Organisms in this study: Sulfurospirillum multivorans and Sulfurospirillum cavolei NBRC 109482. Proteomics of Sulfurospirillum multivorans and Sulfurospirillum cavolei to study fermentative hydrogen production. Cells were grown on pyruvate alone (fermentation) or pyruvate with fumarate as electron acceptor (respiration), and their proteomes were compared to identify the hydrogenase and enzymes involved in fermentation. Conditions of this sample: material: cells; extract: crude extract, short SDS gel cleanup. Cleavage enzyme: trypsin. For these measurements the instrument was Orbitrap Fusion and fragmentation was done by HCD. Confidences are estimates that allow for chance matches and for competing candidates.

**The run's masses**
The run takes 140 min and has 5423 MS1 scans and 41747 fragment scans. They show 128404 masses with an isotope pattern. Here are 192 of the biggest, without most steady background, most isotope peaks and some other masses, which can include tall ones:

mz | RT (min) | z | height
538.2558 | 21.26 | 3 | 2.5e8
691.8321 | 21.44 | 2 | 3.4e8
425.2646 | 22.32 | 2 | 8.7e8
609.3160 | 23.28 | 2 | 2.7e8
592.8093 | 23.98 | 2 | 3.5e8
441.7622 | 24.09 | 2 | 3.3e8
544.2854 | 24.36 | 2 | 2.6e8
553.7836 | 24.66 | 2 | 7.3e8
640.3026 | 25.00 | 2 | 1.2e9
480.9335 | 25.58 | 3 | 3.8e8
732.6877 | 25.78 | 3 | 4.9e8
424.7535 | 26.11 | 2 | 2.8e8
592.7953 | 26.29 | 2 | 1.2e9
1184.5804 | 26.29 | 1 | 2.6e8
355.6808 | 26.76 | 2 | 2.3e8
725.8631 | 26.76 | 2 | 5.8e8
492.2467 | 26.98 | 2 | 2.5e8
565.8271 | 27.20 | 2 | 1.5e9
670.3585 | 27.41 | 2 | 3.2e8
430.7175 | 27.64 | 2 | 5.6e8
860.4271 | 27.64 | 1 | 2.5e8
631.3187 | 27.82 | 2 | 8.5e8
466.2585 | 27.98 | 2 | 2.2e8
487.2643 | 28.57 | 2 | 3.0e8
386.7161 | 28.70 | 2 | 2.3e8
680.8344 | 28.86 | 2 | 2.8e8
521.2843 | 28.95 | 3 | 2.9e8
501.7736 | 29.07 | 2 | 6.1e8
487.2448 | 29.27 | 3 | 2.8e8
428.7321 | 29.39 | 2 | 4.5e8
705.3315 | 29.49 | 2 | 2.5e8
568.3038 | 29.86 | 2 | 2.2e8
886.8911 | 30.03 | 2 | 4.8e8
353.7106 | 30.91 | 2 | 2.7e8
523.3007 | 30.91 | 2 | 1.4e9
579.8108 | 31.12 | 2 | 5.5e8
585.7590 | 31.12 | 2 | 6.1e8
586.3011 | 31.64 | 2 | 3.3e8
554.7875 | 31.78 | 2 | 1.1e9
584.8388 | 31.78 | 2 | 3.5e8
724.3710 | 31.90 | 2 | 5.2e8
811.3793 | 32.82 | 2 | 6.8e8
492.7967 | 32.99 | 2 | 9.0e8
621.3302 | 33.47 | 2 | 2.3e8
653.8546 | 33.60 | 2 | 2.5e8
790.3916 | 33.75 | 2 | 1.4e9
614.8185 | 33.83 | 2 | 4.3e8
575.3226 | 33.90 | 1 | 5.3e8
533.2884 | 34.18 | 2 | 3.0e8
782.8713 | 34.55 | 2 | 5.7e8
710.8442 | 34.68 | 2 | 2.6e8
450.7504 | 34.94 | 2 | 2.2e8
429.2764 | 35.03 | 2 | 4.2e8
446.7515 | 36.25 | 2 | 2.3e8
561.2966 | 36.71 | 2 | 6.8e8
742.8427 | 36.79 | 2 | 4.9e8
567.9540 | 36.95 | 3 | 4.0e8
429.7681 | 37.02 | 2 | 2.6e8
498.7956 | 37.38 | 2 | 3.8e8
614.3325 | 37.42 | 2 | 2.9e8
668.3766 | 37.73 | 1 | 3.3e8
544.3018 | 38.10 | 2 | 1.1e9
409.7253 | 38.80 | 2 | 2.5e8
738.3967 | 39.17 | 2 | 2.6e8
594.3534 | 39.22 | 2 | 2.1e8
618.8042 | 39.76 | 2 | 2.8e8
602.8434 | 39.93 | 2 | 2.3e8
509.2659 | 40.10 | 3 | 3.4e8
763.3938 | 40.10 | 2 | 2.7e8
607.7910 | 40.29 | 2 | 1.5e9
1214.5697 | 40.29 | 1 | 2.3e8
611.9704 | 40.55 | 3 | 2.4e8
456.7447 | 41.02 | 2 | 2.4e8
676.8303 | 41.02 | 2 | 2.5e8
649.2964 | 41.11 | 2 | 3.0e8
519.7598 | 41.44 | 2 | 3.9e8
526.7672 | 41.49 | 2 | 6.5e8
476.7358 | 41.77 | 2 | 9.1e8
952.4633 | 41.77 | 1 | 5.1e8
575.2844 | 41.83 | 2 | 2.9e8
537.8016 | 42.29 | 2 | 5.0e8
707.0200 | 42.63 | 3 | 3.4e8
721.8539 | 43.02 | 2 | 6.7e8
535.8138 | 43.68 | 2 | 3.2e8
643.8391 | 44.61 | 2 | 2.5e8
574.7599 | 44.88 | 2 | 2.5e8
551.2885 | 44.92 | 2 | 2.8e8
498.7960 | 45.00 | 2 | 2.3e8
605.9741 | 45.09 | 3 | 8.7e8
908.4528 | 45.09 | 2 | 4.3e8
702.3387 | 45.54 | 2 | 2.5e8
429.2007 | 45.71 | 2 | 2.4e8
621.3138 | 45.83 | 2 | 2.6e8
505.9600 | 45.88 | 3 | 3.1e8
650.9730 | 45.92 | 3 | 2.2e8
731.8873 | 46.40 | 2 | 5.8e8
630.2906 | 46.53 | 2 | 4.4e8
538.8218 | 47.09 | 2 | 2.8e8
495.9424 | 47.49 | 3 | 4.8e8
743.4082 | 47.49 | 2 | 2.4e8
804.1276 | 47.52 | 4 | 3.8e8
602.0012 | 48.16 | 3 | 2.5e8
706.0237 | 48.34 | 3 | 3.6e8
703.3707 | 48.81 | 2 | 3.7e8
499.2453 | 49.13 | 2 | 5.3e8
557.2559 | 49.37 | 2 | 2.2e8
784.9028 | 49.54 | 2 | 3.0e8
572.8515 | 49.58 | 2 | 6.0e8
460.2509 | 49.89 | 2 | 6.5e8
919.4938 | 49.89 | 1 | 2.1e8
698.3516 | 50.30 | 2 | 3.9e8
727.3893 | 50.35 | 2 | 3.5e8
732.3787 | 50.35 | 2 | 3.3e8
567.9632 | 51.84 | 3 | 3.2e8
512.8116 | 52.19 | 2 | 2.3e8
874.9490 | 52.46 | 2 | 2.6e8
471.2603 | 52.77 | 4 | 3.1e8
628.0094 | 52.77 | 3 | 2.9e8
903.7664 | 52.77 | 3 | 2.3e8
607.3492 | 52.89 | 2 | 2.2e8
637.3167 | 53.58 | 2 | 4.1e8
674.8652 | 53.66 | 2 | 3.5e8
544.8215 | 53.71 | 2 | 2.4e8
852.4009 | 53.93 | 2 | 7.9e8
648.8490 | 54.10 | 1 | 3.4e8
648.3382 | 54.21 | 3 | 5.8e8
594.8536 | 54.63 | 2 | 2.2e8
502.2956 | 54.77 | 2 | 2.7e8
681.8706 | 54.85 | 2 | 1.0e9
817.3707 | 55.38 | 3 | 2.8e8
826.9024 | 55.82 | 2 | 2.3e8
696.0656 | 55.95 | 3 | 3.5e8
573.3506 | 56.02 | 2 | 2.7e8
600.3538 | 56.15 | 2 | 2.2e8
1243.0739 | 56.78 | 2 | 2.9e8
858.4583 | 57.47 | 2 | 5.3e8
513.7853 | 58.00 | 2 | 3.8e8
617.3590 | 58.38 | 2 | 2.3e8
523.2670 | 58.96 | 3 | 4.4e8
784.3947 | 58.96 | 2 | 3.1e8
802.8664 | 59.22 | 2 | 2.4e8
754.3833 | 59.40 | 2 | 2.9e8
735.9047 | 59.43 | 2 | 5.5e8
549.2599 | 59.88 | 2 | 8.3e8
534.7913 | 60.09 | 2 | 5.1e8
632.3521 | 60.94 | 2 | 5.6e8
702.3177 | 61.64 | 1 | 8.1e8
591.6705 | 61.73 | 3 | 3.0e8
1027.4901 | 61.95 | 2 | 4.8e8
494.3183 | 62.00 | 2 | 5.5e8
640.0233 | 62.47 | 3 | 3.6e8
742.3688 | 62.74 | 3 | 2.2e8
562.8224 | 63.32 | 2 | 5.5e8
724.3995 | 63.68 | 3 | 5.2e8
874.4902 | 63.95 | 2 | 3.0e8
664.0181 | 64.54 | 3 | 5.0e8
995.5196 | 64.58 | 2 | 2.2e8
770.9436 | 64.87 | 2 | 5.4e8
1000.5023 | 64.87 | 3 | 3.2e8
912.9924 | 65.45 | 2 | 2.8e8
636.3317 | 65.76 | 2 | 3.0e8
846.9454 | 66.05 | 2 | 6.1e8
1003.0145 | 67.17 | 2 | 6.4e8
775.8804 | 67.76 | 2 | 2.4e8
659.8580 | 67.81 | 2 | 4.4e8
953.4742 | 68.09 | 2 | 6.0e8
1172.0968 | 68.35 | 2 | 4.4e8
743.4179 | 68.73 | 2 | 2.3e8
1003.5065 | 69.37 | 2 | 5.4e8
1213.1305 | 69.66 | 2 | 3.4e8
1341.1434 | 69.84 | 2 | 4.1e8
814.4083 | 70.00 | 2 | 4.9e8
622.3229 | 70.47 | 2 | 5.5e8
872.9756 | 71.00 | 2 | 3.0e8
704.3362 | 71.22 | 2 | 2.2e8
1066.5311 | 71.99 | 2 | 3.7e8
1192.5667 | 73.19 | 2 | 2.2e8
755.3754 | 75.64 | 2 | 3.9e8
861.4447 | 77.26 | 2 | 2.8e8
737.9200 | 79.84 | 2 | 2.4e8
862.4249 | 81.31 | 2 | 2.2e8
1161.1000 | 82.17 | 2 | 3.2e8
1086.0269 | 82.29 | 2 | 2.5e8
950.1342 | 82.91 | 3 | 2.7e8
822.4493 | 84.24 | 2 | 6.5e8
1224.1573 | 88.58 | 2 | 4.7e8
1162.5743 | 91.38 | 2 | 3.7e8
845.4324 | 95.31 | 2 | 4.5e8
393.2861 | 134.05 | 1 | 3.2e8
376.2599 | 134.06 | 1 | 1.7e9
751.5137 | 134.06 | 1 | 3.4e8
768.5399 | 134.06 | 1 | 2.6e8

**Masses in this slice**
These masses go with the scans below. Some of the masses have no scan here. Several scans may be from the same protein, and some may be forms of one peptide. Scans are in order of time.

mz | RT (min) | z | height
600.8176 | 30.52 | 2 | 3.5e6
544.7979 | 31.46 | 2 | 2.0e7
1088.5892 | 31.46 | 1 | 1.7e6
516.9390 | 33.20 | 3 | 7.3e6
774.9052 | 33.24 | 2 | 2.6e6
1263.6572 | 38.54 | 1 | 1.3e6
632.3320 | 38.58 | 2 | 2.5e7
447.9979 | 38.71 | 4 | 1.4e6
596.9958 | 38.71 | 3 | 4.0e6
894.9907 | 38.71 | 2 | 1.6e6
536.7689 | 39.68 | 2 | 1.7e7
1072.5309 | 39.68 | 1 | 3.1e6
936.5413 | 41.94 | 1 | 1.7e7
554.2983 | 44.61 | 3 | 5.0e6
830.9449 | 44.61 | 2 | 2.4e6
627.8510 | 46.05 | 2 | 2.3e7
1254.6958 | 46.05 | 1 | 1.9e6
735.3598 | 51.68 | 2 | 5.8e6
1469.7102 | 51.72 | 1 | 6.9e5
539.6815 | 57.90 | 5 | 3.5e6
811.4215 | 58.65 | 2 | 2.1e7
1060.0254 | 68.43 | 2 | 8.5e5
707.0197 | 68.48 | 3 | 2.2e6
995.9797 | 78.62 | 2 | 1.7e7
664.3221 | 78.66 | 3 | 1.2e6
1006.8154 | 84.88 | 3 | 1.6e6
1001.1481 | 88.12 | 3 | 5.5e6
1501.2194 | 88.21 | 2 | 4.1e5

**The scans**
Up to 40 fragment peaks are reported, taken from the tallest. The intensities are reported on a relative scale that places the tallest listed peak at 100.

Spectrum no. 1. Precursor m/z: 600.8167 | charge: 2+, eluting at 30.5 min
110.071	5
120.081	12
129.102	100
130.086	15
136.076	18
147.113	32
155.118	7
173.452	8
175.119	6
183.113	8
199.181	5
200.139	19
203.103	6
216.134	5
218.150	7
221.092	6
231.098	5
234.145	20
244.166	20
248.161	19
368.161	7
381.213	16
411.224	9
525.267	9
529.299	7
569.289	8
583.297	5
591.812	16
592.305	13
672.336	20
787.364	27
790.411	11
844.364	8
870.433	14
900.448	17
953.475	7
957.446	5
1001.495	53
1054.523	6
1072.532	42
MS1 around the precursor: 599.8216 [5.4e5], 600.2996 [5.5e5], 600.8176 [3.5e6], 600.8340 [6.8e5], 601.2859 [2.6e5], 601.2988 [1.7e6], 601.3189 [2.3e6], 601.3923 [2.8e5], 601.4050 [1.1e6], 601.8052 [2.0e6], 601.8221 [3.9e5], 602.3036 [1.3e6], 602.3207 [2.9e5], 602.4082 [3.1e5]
Peak assignments:
| m/z | ion |
|---|---|
| 120.081 | imm F |
| 129.102 | y1-H2O |
| 130.086 | y1-NH3 |
| 136.076 | imm Y |
| 147.113 | y1 |
| 183.113 | b2-NH3 |
| 200.139 | b2 |
| 248.161 | y2 |
| 411.224 | y3 |
| 525.267 | y4 |
| 529.299 | b5 |
| 591.812 | p-H2O 2+ |
| 592.305 | p-NH3 2+ |
| 672.336 | y5 |
| 787.364 | y6 |
| 790.411 | b7 |
| 900.448 | y7 |
| 953.475 | b8 |
| 1001.495 | y8 |
| 1054.523 | b9 |
| 1072.532 | y9 |
Best match: KATIDFNYTK
Estimated probability: 0.99
Could also be: -
From: RND efflux system, membrane fusion protein CmeA (SMUL_1359, A0AA86AKT9)

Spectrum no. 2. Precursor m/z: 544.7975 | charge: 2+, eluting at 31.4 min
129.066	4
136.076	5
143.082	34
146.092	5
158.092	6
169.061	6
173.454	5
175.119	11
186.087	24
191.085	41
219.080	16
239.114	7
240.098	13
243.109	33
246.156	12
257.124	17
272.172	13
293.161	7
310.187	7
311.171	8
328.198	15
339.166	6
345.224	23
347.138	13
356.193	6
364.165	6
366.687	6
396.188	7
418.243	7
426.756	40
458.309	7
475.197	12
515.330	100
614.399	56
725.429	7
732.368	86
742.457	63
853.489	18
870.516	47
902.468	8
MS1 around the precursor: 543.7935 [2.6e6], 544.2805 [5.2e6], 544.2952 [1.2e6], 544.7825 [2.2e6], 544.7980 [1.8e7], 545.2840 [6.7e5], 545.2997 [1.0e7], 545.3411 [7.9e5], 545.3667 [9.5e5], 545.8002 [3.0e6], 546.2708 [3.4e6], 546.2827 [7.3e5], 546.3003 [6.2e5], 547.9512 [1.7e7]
Peak assignments:
| m/z | ion |
|---|---|
| 158.092 | y1-NH3 |
| 175.119 | y1 |
| 191.085 | a2 |
| 219.080 | b2 |
| 246.156 | y2 |
| 257.124 | QQ internal |
| 328.198 | y3-NH3 |
| 345.224 | y3 |
| 347.138 | b3 |
| 458.309 | y4 |
| 475.197 | b4 |
| 515.330 | y5 |
| 614.399 | y6 |
| 725.429 | y7-NH3 |
| 742.457 | y7 |
| 853.489 | y8-NH3 |
| 870.516 | y8 |
Best match: SMQQVGIVAR
Estimated probability: 0.99
Could also be: -
From: RND efflux system, membrane fusion protein CmeA (SMUL_1359, A0AA86AKT9)
Apparently also in the isolation window: GQGIPAYEPR, 2+, precursor 544.28. Ions: b2 186.087, b3 243.109, y2 272.172, b4 356.193, y6 732.368, y8 902.468

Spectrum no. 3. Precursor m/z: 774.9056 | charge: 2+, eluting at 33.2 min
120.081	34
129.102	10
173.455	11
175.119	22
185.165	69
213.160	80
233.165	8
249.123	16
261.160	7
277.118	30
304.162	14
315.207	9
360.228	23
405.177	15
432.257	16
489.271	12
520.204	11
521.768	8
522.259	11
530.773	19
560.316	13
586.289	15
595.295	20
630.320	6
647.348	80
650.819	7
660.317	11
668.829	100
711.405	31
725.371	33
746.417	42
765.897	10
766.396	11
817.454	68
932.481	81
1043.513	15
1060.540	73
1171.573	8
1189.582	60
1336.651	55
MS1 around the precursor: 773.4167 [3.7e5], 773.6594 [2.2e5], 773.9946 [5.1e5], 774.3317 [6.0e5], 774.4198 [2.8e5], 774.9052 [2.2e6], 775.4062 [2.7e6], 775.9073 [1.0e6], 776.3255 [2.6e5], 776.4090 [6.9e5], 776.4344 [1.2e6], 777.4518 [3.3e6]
Peak assignments:
| m/z | ion |
|---|---|
| 120.081 | imm F |
| 175.119 | y1 |
| 185.165 | a2 |
| 213.160 | b2 |
| 233.165 | LF-CO internal |
| 249.123 | FE-CO internal |
| 261.160 | LF internal |
| 277.118 | FE internal |
| 304.162 | y2 |
| 360.228 | b3 |
| 405.177 | FEQ internal |
| 432.257 | y3 |
| 489.271 | b4 |
| 520.204 | FEQD internal |
| 521.768 | y9-H2O 2+ |
| 522.259 | y9-NH3 2+ |
| 530.773 | y9 2+ |
| 560.316 | y4 |
| 586.289 | y10-H2O 2+ |
| 595.295 | y10 2+ |
| 630.320 | y5-NH3 |
| 647.348 | y5 |
| 660.317 | y11-NH3 2+ |
| 668.829 | y11 2+ |
| 725.371 | y12 2+ |
| 746.417 | y6 |
| 765.897 | p-H2O 2+ |
| 766.396 | p-NH3 2+ |
| 817.454 | y7 |
| 932.481 | y8 |
| 1043.513 | y9-NH3 |
| 1060.540 | y9 |
| 1171.573 | y10-H2O |
| 1189.582 | y10 |
| 1336.651 | y11 |
Best match: VLFEQDAVSQKER
Estimated probability: 0.99
Could also be: -
From: RND efflux system, membrane fusion protein CmeA (SMUL_1359, A0AA86AKT9)

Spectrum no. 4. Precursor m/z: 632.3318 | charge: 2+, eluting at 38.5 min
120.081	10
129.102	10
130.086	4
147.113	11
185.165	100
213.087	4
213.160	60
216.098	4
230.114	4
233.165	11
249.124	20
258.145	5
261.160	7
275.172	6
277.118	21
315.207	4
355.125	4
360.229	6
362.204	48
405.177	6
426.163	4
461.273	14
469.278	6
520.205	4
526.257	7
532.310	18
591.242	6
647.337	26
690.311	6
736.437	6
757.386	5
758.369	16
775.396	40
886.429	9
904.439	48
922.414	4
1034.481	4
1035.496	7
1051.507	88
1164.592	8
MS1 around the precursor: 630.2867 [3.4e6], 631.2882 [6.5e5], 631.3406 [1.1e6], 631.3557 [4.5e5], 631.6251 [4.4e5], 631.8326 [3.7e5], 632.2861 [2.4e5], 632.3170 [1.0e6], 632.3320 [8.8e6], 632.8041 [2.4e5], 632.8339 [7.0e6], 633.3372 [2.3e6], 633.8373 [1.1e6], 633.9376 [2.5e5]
Compared with scan 3, this peptide measures about 285.15 Da lighter. The peaks in common include that scan's b2 and b3. Moved by the same mass: scan 3's y3 to 147.113 (y1 here), y4 to 275.172 (y2 here), y5 to 362.204 (y3 here), y6 to 461.273 (y4 here), y7 to 532.310 (y5 here).
Peak assignments:
| m/z | ion |
|---|---|
| 120.081 | imm F |
| 129.102 | y1-H2O |
| 130.086 | y1-NH3 |
| 147.113 | y1 |
| 185.165 | a2 |
| 213.160 | b2 |
| 216.098 | SQ internal |
| 233.165 | LF-CO internal |
| 249.124 | FE-CO internal |
| 258.145 | y2-NH3 |
| 261.160 | LF internal |
| 275.172 | y2 |
| 277.118 | FE internal |
| 360.229 | b3 |
| 362.204 | y3 |
| 405.177 | FEQ internal |
| 461.273 | y4 |
| 520.205 | FEQD internal |
| 526.257 | y9 2+ |
| 532.310 | y5 |
| 647.337 | y6 |
| 757.386 | y7-H2O |
| 758.369 | y7-NH3 |
| 775.396 | y7 |
| 886.429 | y8-H2O |
| 904.439 | y8 |
| 1034.481 | y9-NH3 |
| 1051.507 | y9 |
| 1164.592 | y10 |
Best match: VLFEQDAVSQK
Estimated probability: 0.99
Could also be: -
From: RND efflux system, membrane fusion protein CmeA (SMUL_1359, A0AA86AKT9)

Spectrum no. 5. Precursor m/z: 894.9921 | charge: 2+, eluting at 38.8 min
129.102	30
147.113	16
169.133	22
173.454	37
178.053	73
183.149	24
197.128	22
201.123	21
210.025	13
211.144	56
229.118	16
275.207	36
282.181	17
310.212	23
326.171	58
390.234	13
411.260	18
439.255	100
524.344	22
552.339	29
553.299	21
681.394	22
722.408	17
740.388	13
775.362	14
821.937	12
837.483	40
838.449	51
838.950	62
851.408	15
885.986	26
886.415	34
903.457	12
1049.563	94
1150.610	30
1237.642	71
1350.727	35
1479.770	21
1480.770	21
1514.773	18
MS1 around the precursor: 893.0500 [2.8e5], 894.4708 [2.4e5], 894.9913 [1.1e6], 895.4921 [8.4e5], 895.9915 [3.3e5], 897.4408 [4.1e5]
Peak assignments:
| m/z | ion |
|---|---|
| 129.102 | y1-H2O |
| 147.113 | y1 |
| 169.133 | PV-CO internal |
| 183.149 | a2 |
| 197.128 | PV internal |
| 201.123 | LS internal |
| 211.144 | b2 |
| 229.118 | VE internal |
| 275.207 | y2 |
| 310.212 | b3 |
| 326.171 | PVE internal |
| 390.234 | y3 |
| 411.260 | a4 |
| 439.255 | b4 |
| 524.344 | a5 |
| 552.339 | b5 |
| 553.299 | y4 |
| 681.394 | y5 |
| 722.408 | b7-H2O |
| 740.388 | y13 2+ |
| 821.937 | b15 2+ |
| 838.449 | y15 2+ |
| 838.950 | y15 2+ isotope |
| 885.986 | p-H2O 2+ |
| 1049.563 | y9 |
| 1150.610 | y10 |
| 1237.642 | y11 |
| 1350.727 | y12 |
| 1479.770 | y13 |
| 1480.770 | y13 isotope |
| 1514.773 | b14 |
Best match: LPVELSTPDGVKYDKK
Estimated probability: 0.99
Could also be: -
From: RND efflux system, membrane fusion protein CmeA (SMUL_1359, A0AA86AKT9)

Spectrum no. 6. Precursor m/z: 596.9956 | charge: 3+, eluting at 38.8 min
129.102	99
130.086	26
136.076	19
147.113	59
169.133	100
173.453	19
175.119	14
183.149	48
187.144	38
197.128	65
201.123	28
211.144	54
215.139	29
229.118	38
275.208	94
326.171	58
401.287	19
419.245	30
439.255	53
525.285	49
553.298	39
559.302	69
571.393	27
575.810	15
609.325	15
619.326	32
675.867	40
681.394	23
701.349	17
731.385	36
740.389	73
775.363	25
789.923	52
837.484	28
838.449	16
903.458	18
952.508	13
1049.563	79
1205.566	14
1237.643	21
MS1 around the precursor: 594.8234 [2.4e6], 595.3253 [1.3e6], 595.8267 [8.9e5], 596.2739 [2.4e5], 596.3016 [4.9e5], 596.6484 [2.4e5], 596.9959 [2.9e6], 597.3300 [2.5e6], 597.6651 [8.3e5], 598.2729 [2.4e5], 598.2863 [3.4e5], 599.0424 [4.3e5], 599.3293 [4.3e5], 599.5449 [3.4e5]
The same neutral mass as scan 5, in a different charge state and at about the same time. The peaks in common include that scan's y1, y2, y4, y5, y9, y11, y13 2+ and y15 2+.
Peak assignments:
| m/z | ion |
|---|---|
| 129.102 | y1-H2O |
| 130.086 | y1-NH3 |
| 136.076 | imm Y |
| 147.113 | y1 |
| 169.133 | PV-CO internal |
| 183.149 | a2 |
| 197.128 | PV internal |
| 201.123 | LS internal |
| 211.144 | b2 |
| 229.118 | VE internal |
| 275.208 | y2 |
| 326.171 | PVE internal |
| 419.245 | y7 2+ |
| 439.255 | b4 |
| 525.285 | y9 2+ |
| 553.298 | y4 |
| 559.302 | y15 3+ |
| 575.810 | y10 2+ |
| 619.326 | y11 2+ |
| 675.867 | y12 2+ |
| 681.394 | y5 |
| 731.385 | y13-H2O 2+ |
| 740.389 | y13 2+ |
| 789.923 | y14 2+ |
| 838.449 | y15 2+ |
| 952.508 | b9 |
| 1049.563 | y9 |
| 1237.643 | y11 |
Best match: LPVELSTPDGVKYDKK
Estimated probability: 0.99
Could also be: -
From: RND efflux system, membrane fusion protein CmeA (SMUL_1359, A0AA86AKT9)

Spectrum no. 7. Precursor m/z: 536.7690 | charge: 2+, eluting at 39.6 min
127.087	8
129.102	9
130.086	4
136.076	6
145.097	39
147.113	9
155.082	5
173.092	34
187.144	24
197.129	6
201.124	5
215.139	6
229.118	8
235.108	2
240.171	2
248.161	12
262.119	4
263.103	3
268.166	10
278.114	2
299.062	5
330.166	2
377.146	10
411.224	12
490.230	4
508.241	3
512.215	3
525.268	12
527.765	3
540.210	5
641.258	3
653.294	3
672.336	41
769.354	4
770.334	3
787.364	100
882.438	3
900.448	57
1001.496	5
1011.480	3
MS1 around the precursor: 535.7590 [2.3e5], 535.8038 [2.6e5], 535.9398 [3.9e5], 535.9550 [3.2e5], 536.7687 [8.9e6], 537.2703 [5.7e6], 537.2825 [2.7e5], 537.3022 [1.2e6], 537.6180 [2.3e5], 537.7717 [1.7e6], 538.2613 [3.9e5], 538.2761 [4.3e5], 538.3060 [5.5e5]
Relative to scan 1, this peptide measures about 128.10 Da lighter. Recurring here: scan 1's y1, y2, y3, y4, y5, y6, y7 and y8.
Peak assignments:
| m/z | ion |
|---|---|
| 129.102 | y1-H2O |
| 130.086 | y1-NH3 |
| 136.076 | imm Y |
| 145.097 | a2 |
| 147.113 | y1 |
| 155.082 | b2-H2O |
| 173.092 | b2 |
| 187.144 | TI-CO internal |
| 197.129 | TI-H2O internal |
| 201.124 | ID-CO internal |
| 215.139 | TI internal |
| 229.118 | ID internal |
| 235.108 | DF-CO internal |
| 248.161 | y2 |
| 262.119 | FN internal |
| 263.103 | DF internal |
| 268.166 | b3-H2O |
| 278.114 | NY internal |
| 330.166 | TID internal |
| 377.146 | DFN internal |
| 411.224 | y3 |
| 490.230 | IDFN internal |
| 508.241 | y4-NH3 |
| 525.268 | y4 |
| 527.765 | p-H2O 2+ |
| 540.210 | DFNY internal |
| 672.336 | y5 |
| 769.354 | y6-H2O |
| 770.334 | y6-NH3 |
| 787.364 | y6 |
| 882.438 | y7-H2O |
| 900.448 | y7 |
| 1001.496 | y8 |
Best match: ATIDFNYTK
Estimated probability: 0.99
Could also be: -
From: RND efflux system, membrane fusion protein CmeA (SMUL_1359, A0AA86AKT9)

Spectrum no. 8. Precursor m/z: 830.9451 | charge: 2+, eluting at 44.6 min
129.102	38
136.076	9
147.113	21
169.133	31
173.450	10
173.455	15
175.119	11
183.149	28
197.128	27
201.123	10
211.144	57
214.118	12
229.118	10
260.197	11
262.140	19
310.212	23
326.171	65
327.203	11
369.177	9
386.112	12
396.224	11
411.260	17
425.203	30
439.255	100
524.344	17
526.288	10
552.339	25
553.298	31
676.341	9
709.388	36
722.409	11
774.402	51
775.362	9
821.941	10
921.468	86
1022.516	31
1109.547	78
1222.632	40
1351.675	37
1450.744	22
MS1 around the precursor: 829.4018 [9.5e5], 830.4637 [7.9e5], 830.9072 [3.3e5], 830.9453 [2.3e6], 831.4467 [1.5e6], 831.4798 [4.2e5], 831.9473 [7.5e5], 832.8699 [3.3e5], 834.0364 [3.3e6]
Compared with scan 6, the neutral mass is about 128.09 Da lighter. Recurring here: scan 6's b2, b4 and y1. Shifted by that mass, divided by the ion's charge: that scan's y4 to 425.203 (y3 here), y5 to 553.298 (y4 here), y9 to 921.468 (y8 here), y11 to 1109.547 (y10 here), y13 2+ to 676.341 (y12 2+ here).
Peak assignments:
| m/z | ion |
|---|---|
| 129.102 | y1-H2O |
| 136.076 | imm Y |
| 147.113 | y1 |
| 169.133 | PV-CO internal |
| 183.149 | a2 |
| 197.128 | PV internal |
| 201.123 | LS internal |
| 211.144 | b2 |
| 229.118 | VE internal |
| 262.140 | y2 |
| 310.212 | b3 |
| 326.171 | PVE internal |
| 369.177 | PDGV internal |
| 411.260 | a4 |
| 425.203 | y3 |
| 439.255 | b4 |
| 524.344 | a5 |
| 526.288 | PVELS internal |
| 552.339 | b5 |
| 553.298 | y4 |
| 676.341 | y12 2+ |
| 709.388 | y6 |
| 722.409 | b7-H2O |
| 774.402 | y14 2+ |
| 821.941 | p-H2O 2+ |
| 921.468 | y8 |
| 1022.516 | y9 |
| 1109.547 | y10 |
| 1222.632 | y11 |
| 1351.675 | y12 |
| 1450.744 | y13 |
Best match: LPVELSTPDGVKYDK
Estimated probability: 0.99
Could also be: -
From: RND efflux system, membrane fusion protein CmeA (SMUL_1359, A0AA86AKT9)

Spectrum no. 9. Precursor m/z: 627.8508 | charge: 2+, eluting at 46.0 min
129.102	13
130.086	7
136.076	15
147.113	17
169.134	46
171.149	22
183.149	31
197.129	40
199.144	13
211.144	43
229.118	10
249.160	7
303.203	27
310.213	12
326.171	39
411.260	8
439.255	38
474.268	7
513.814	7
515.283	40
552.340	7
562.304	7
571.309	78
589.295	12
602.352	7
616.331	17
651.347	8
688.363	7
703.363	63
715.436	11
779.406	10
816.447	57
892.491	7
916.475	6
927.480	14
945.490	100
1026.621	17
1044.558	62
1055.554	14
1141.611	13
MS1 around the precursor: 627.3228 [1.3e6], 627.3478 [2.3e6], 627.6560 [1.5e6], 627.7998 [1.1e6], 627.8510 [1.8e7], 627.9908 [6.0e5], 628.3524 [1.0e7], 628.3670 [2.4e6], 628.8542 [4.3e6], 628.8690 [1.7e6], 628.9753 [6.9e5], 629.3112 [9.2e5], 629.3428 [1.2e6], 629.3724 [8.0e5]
Against scan 8, the neutral mass is about 406.19 Da lighter. The peaks in common include that scan's b2, b3, b4, b5 and y1. Shifted by that mass: scan 8's y6 to 303.203 (y3 here), y8 to 515.283 (y5 here), y9 to 616.331 (y6 here), y10 to 703.363 (y7 here), y11 to 816.447 (y8 here).
Peak assignments:
| m/z | ion |
|---|---|
| 129.102 | y1-H2O |
| 130.086 | y1-NH3 |
| 147.113 | y1 |
| 169.134 | PV-CO internal |
| 183.149 | a2 |
| 197.129 | PV internal |
| 211.144 | b2 |
| 229.118 | VE internal |
| 303.203 | y3 |
| 310.213 | b3 |
| 326.171 | PVE internal |
| 411.260 | a4 |
| 439.255 | b4 |
| 515.283 | y5 |
| 552.340 | b5 |
| 562.304 | y11-H2O 2+ |
| 571.309 | y11 2+ |
| 616.331 | y6 |
| 703.363 | y7 |
| 816.447 | y8 |
| 927.480 | y9-H2O |
| 945.490 | y9 |
| 1044.558 | y10 |
| 1141.611 | y11 |
Best match: LPVELSTPDGVK
Estimated probability: 0.99
Could also be: -
From: RND efflux system, membrane fusion protein CmeA (SMUL_1359, A0AA86AKT9)
Apparently also in the isolation window: NKDHVEQIDLVDAVER, 3+, precursor 627.32. Ions: y4 474.268, y5 589.295, y6 688.363, y8 916.475

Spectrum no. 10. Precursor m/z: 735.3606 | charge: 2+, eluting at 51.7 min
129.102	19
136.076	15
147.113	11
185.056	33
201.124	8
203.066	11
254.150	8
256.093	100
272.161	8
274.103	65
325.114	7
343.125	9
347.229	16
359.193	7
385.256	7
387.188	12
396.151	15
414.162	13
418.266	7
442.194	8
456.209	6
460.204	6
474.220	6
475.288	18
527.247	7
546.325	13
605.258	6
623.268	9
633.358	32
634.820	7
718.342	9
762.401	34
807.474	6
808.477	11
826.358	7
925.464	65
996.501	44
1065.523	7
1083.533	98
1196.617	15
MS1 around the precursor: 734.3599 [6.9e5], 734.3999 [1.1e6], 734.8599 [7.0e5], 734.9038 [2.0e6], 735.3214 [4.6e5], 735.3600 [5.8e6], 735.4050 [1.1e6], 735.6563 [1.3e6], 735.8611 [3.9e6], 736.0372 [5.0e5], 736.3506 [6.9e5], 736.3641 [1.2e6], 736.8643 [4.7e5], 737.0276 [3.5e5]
Peak assignments:
| m/z | ion |
|---|---|
| 129.102 | y1-H2O |
| 136.076 | imm Y |
| 147.113 | y1 |
| 185.056 | b2-H2O |
| 201.124 | LS internal |
| 203.066 | b2 |
| 254.150 | SAL-H2O internal |
| 256.093 | b3-H2O |
| 272.161 | SAL internal |
| 274.103 | b3 |
| 347.229 | y3 |
| 359.193 | a4 |
| 387.188 | b4 |
| 418.266 | y4 |
| 456.209 | b5-H2O |
| 474.220 | b5 |
| 475.288 | y5 |
| 527.247 | b6-H2O |
| 546.325 | y6 |
| 633.358 | y7 |
| 762.401 | y8 |
| 925.464 | y9 |
| 996.501 | y10 |
| 1065.523 | y11-H2O |
| 1083.533 | y11 |
| 1196.617 | y12 |
Best match: DSALSAYESAGASLK
Estimated probability: 0.99
Could also be: -
From: RND efflux system, membrane fusion protein CmeA (SMUL_1359, A0AA86AKT9)

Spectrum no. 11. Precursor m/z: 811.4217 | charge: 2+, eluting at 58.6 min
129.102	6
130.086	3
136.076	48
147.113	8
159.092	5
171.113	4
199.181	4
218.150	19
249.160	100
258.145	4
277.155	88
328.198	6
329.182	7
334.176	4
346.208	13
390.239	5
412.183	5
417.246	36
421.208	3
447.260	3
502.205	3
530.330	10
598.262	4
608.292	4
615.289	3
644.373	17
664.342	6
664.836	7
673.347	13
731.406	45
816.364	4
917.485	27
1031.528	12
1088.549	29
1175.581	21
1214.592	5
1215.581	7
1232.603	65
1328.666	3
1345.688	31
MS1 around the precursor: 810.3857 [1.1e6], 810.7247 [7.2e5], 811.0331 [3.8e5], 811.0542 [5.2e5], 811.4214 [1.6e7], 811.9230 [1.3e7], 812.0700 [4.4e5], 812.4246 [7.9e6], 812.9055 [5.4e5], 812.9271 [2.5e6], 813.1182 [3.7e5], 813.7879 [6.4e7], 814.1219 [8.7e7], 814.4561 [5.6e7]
Peak assignments:
| m/z | ion |
|---|---|
| 129.102 | y1-H2O |
| 130.086 | y1-NH3 |
| 136.076 | imm Y |
| 147.113 | y1 |
| 159.092 | imm W |
| 171.113 | LG internal |
| 218.150 | y2 |
| 249.160 | a2 |
| 258.145 | LGS internal |
| 277.155 | b2 |
| 328.198 | y3-H2O |
| 329.182 | y3-NH3 |
| 346.208 | y3 |
| 390.239 | b3 |
| 417.246 | y4 |
| 447.260 | b4 |
| 502.205 | NWSN internal |
| 530.330 | y5 |
| 608.292 | y12-NH3 2+ |
| 644.373 | y6 |
| 664.342 | y13-H2O 2+ |
| 664.836 | y13-NH3 2+ |
| 673.347 | y13 2+ |
| 731.406 | y7 |
| 917.485 | y8 |
| 1031.528 | y9 |
| 1088.549 | y10 |
| 1175.581 | y11 |
| 1214.592 | y12-H2O |
| 1215.581 | y12-NH3 |
| 1232.603 | y12 |
| 1328.666 | y13-NH3 |
| 1345.688 | y13 |
Best match: YLLGSGNWSNIAQAK
Estimated probability: 0.99
Could also be: -
From: RND efflux system, membrane fusion protein CmeA (SMUL_1359, A0AA86AKT9)

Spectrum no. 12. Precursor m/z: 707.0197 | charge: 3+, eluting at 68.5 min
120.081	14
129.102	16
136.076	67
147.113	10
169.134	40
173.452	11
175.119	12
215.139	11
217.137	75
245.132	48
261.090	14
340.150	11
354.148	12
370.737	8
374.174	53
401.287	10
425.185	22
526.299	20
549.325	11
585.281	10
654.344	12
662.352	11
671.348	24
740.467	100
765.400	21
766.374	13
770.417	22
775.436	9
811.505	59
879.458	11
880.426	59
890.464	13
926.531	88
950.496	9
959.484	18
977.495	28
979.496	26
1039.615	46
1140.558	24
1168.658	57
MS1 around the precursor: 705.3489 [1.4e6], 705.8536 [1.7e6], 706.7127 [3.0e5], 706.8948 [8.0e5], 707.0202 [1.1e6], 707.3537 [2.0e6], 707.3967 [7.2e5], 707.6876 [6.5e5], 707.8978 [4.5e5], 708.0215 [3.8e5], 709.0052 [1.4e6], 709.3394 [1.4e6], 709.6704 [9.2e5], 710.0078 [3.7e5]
Peak assignments:
| m/z | ion |
|---|---|
| 120.081 | imm F |
| 129.102 | y1-H2O |
| 136.076 | imm Y |
| 147.113 | y1 |
| 549.325 | y5 |
| 662.352 | b6 |
| 765.400 | y7 |
| 775.436 | b7 |
| 880.426 | y8 |
| 890.464 | b8 |
| 959.484 | b9-H2O |
| 977.495 | b9 |
| 979.496 | y9 |
| 1140.558 | b10 |
Best match: KGTLDFLDSYVDSETSTIK
Estimated probability: 0.99
Could also be: -
From: RND efflux system, membrane fusion protein CmeA (SMUL_1359, A0AA86AKT9)
Apparently also in the isolation window: LMELDAPEIIIR, 2+, precursor 706.89. Ions: y1 175.119, b2 245.132, b3 374.174, y3 401.287, y6 740.467, y7 811.505, y8 926.531, y9 1039.615, y10 1168.658

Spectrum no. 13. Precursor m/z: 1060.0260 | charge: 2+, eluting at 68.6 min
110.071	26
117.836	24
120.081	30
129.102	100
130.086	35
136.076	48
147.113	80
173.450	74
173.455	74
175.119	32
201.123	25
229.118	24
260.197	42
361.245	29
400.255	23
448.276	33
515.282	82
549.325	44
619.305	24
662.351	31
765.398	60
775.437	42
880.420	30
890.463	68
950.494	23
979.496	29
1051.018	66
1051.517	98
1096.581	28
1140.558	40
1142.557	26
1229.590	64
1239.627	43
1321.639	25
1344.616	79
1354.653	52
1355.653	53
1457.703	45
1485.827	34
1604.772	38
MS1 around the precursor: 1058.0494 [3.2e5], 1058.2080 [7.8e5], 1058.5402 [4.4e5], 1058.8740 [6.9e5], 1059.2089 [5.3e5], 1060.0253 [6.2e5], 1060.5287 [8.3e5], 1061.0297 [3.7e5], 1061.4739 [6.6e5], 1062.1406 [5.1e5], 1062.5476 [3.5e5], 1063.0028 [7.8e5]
Same neutral mass as scan 12, in a different charge state and at about the same time. Shared peaks include scan 12's b7, b8, b10, y1, y5, y7, y8 and y9.
Peak assignments:
| m/z | ion |
|---|---|
| 120.081 | imm F |
| 129.102 | y1-H2O |
| 130.086 | y1-NH3 |
| 136.076 | imm Y |
| 147.113 | y1 |
| 201.123 | LD-CO internal |
| 229.118 | LD internal |
| 260.197 | y2 |
| 361.245 | y3 |
| 400.255 | b4 |
| 448.276 | y4 |
| 515.282 | b5 |
| 549.325 | y5 |
| 662.351 | b6 |
| 765.398 | y7 |
| 775.437 | b7 |
| 880.420 | y8 |
| 890.463 | b8 |
| 979.496 | y9 |
| 1051.018 | p-H2O 2+ |
| 1051.517 | p-NH3 2+ |
| 1140.558 | b10 |
| 1142.557 | y10 |
| 1229.590 | y11 |
| 1239.627 | b11 |
| 1344.616 | y12 |
| 1354.653 | b12 |
| 1355.653 | b12 isotope |
| 1457.703 | y13 |
| 1604.772 | y14 |
Best match: KGTLDFLDSYVDSETSTIK
Estimated probability: 0.99
Could also be: -
From: RND efflux system, membrane fusion protein CmeA (SMUL_1359, A0AA86AKT9)

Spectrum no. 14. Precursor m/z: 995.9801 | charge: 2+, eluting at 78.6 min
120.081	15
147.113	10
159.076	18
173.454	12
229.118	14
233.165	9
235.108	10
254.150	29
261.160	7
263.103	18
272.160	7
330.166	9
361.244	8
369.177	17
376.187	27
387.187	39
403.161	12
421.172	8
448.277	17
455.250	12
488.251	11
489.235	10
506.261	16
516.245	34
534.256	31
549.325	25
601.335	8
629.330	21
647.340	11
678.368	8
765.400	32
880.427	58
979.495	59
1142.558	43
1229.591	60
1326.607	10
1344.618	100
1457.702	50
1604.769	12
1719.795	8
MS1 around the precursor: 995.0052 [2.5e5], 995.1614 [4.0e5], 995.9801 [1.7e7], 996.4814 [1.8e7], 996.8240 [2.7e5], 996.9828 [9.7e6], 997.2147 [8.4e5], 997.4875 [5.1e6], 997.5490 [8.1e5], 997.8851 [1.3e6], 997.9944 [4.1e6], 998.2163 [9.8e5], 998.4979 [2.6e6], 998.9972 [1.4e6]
Relative to scan 12, the neutral mass is about 128.09 Da lighter. Shared peaks include scan 12's y1, y5, y7, y8 and y9. Moved by the same mass: that scan's b6 to 534.256 (b5 here), b7 to 647.340 (b6 here).
Peak assignments:
| m/z | ion |
|---|---|
| 120.081 | imm F |
| 147.113 | y1 |
| 159.076 | b2 |
| 229.118 | LD internal |
| 233.165 | FL-CO internal |
| 235.108 | DF-CO internal |
| 254.150 | b3-H2O |
| 261.160 | FL internal |
| 263.103 | DF internal |
| 272.160 | b3 |
| 330.166 | TLD internal |
| 361.244 | y3 |
| 369.177 | b4-H2O |
| 376.187 | LDF internal |
| 387.187 | b4 |
| 448.277 | y4 |
| 506.261 | a5 |
| 516.245 | b5-H2O |
| 534.256 | b5 |
| 549.325 | y5 |
| 629.330 | b6-H2O |
| 647.340 | b6 |
| 678.368 | y6 |
| 765.400 | y7 |
| 880.427 | y8 |
| 979.495 | y9 |
| 1142.558 | y10 |
| 1229.591 | y11 |
| 1326.607 | y12-H2O |
| 1344.618 | y12 |
| 1457.702 | y13 |
| 1604.769 | y14 |
| 1719.795 | y15 |
Best match: GTLDFLDSYVDSETSTIK
Estimated probability: 0.99
Could also be: -
From: RND efflux system, membrane fusion protein CmeA (SMUL_1359, A0AA86AKT9)

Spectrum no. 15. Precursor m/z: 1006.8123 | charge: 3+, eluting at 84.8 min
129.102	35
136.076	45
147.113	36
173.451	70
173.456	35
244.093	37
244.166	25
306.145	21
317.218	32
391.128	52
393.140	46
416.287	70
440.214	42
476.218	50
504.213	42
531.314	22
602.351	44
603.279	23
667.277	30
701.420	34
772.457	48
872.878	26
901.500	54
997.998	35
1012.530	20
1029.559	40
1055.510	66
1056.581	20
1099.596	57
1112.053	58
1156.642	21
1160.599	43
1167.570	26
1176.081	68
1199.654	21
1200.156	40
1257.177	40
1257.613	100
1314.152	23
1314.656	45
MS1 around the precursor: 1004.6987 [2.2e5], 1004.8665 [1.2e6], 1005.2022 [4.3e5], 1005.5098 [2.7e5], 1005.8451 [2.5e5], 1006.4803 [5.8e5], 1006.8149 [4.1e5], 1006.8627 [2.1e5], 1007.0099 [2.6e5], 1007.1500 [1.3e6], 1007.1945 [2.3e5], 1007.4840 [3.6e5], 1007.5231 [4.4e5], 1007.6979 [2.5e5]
Peak assignments:
| m/z | ion |
|---|---|
| 129.102 | y1-H2O |
| 136.076 | imm Y |
| 147.113 | y1 |
| 244.093 | b3 |
| 317.218 | y3 |
| 391.128 | b4 |
| 416.287 | y4 |
| 440.214 | b5-CH4SO |
| 476.218 | a5 |
| 504.213 | b5 |
| 531.314 | y5 |
| 602.351 | y6 |
| 603.279 | b6-CH4SO |
| 667.277 | b6 |
| 701.420 | y7 |
| 772.457 | y8 |
| 872.878 | b15 2+ |
| 901.500 | y9 |
| 997.998 | y18 2+ |
| 1012.530 | y10-NH3 |
| 1029.559 | y10 |
| 1055.510 | y19 2+ |
| 1112.053 | y20 2+ |
| 1160.599 | y11 |
| 1167.570 | y21-NH3 2+ |
| 1176.081 | y21 2+ |
| 1257.613 | y22 2+ |
| 1314.152 | y23 2+ |
| 1314.656 | y23 2+ isotope |
Best match: AGDM(ox)LYQIDSDRYEALMQEAVADVGIK with an M+1 precursor
Estimated probability: 0.99
Could also be: -
From: RND efflux system, membrane fusion protein CmeA (SMUL_1359, A0AA86AKT9)

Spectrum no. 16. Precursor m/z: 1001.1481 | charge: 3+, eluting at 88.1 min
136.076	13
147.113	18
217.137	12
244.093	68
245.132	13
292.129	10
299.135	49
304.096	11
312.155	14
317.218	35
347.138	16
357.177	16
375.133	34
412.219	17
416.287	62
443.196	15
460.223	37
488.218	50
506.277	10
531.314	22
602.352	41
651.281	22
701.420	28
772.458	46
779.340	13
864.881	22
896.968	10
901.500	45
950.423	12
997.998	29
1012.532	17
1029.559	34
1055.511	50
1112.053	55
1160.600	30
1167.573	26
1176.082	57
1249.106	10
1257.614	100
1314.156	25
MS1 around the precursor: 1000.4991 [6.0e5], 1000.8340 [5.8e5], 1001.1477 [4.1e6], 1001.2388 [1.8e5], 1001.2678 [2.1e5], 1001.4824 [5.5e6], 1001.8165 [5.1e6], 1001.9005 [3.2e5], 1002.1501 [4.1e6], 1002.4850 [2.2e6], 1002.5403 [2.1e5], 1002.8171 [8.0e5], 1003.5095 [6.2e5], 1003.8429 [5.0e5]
Peak assignments:
| m/z | ion |
|---|---|
| 136.076 | imm Y |
| 147.113 | y1 |
| 217.137 | ML-CO internal |
| 244.093 | b3 |
| 245.132 | ML internal |
| 292.129 | YQ internal |
| 304.096 | GDM internal |
| 317.218 | y3 |
| 347.138 | a4 |
| 357.177 | QID internal |
| 375.133 | b4 |
| 416.287 | y4 |
| 460.223 | a5 |
| 488.218 | b5 |
| 506.277 | y10-H2O 2+ |
| 531.314 | y5 |
| 602.352 | y6 |
| 651.281 | b6 |
| 701.420 | y7 |
| 772.458 | y8 |
| 779.340 | b7 |
| 864.881 | b15 2+ |
| 896.968 | y16 2+ |
| 901.500 | y9 |
| 997.998 | y18 2+ |
| 1012.532 | y10-NH3 |
| 1029.559 | y10 |
| 1055.511 | y19 2+ |
| 1112.053 | y20 2+ |
| 1160.600 | y11 |
| 1167.573 | y21-NH3 2+ |
| 1176.082 | y21 2+ |
| 1249.106 | y22-NH3 2+ |
| 1257.614 | y22 2+ |
| 1314.156 | y23 2+ |
Best match: AGDMLYQIDSDRYEALMQEAVADVGIK
Estimated probability: 0.99
Could also be: -
From: RND efflux system, membrane fusion protein CmeA (SMUL_1359, A0AA86AKT9)

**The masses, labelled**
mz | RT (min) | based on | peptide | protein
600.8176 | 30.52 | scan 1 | KATIDFNYTK | RND efflux system, membrane fusion protein CmeA (A0AA86AKT9)
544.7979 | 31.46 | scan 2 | SMQQVGIVAR | RND efflux system, membrane fusion protein CmeA (A0AA86AKT9)
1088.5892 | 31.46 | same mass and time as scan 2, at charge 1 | SMQQVGIVAR | RND efflux system, membrane fusion protein CmeA (A0AA86AKT9)
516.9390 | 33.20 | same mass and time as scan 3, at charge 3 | VLFEQDAVSQKER | RND efflux system, membrane fusion protein CmeA (A0AA86AKT9)
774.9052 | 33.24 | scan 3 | VLFEQDAVSQKER | RND efflux system, membrane fusion protein CmeA (A0AA86AKT9)
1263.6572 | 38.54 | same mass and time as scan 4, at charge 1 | VLFEQDAVSQK | RND efflux system, membrane fusion protein CmeA (A0AA86AKT9)
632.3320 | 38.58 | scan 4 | VLFEQDAVSQK | RND efflux system, membrane fusion protein CmeA (A0AA86AKT9)
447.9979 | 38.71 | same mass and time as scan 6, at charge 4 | LPVELSTPDGVKYDKK | RND efflux system, membrane fusion protein CmeA (A0AA86AKT9)
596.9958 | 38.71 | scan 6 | LPVELSTPDGVKYDKK | RND efflux system, membrane fusion protein CmeA (A0AA86AKT9)
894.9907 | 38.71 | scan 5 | LPVELSTPDGVKYDKK | RND efflux system, membrane fusion protein CmeA (A0AA86AKT9)
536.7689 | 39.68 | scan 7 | ATIDFNYTK | RND efflux system, membrane fusion protein CmeA (A0AA86AKT9)
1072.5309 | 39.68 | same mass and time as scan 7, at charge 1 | ATIDFNYTK | RND efflux system, membrane fusion protein CmeA (A0AA86AKT9)
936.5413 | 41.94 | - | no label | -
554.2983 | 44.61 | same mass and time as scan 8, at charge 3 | LPVELSTPDGVKYDK | RND efflux system, membrane fusion protein CmeA (A0AA86AKT9)
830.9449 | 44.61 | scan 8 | LPVELSTPDGVKYDK | RND efflux system, membrane fusion protein CmeA (A0AA86AKT9)
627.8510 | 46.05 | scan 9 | LPVELSTPDGVK | RND efflux system, membrane fusion protein CmeA (A0AA86AKT9)
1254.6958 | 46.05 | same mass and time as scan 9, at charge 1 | LPVELSTPDGVK | RND efflux system, membrane fusion protein CmeA (A0AA86AKT9)
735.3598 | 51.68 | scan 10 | DSALSAYESAGASLK | RND efflux system, membrane fusion protein CmeA (A0AA86AKT9)
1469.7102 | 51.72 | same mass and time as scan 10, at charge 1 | DSALSAYESAGASLK | RND efflux system, membrane fusion protein CmeA (A0AA86AKT9)
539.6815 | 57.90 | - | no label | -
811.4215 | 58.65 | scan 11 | YLLGSGNWSNIAQAK | RND efflux system, membrane fusion protein CmeA (A0AA86AKT9)
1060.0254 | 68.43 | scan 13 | KGTLDFLDSYVDSETSTIK | RND efflux system, membrane fusion protein CmeA (A0AA86AKT9)
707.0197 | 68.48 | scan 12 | KGTLDFLDSYVDSETSTIK | RND efflux system, membrane fusion protein CmeA (A0AA86AKT9)
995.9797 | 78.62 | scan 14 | GTLDFLDSYVDSETSTIK | RND efflux system, membrane fusion protein CmeA (A0AA86AKT9)
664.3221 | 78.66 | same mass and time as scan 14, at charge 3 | GTLDFLDSYVDSETSTIK | RND efflux system, membrane fusion protein CmeA (A0AA86AKT9)
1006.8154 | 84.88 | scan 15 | AGDM(ox)LYQIDSDRYEALMQEAVADVGIK with an M+1 precursor | RND efflux system, membrane fusion protein CmeA (A0AA86AKT9)
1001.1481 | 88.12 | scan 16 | AGDMLYQIDSDRYEALMQEAVADVGIK | RND efflux system, membrane fusion protein CmeA (A0AA86AKT9)
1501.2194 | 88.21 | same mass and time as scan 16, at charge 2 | AGDMLYQIDSDRYEALMQEAVADVGIK | RND efflux system, membrane fusion protein CmeA (A0AA86AKT9)

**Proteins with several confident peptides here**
- Scans 1, 2, 3, 4, 5, 6, 7, 8, 9, 10, 11, 12, 13, 14, 15 and 16: 13 peptides of RND efflux system, membrane fusion protein CmeA (SMUL_1359, A0AA86AKT9). These scans cover residues 68-77, 95-121, 137-164, 172-181 and 235-283 of its 386 residues.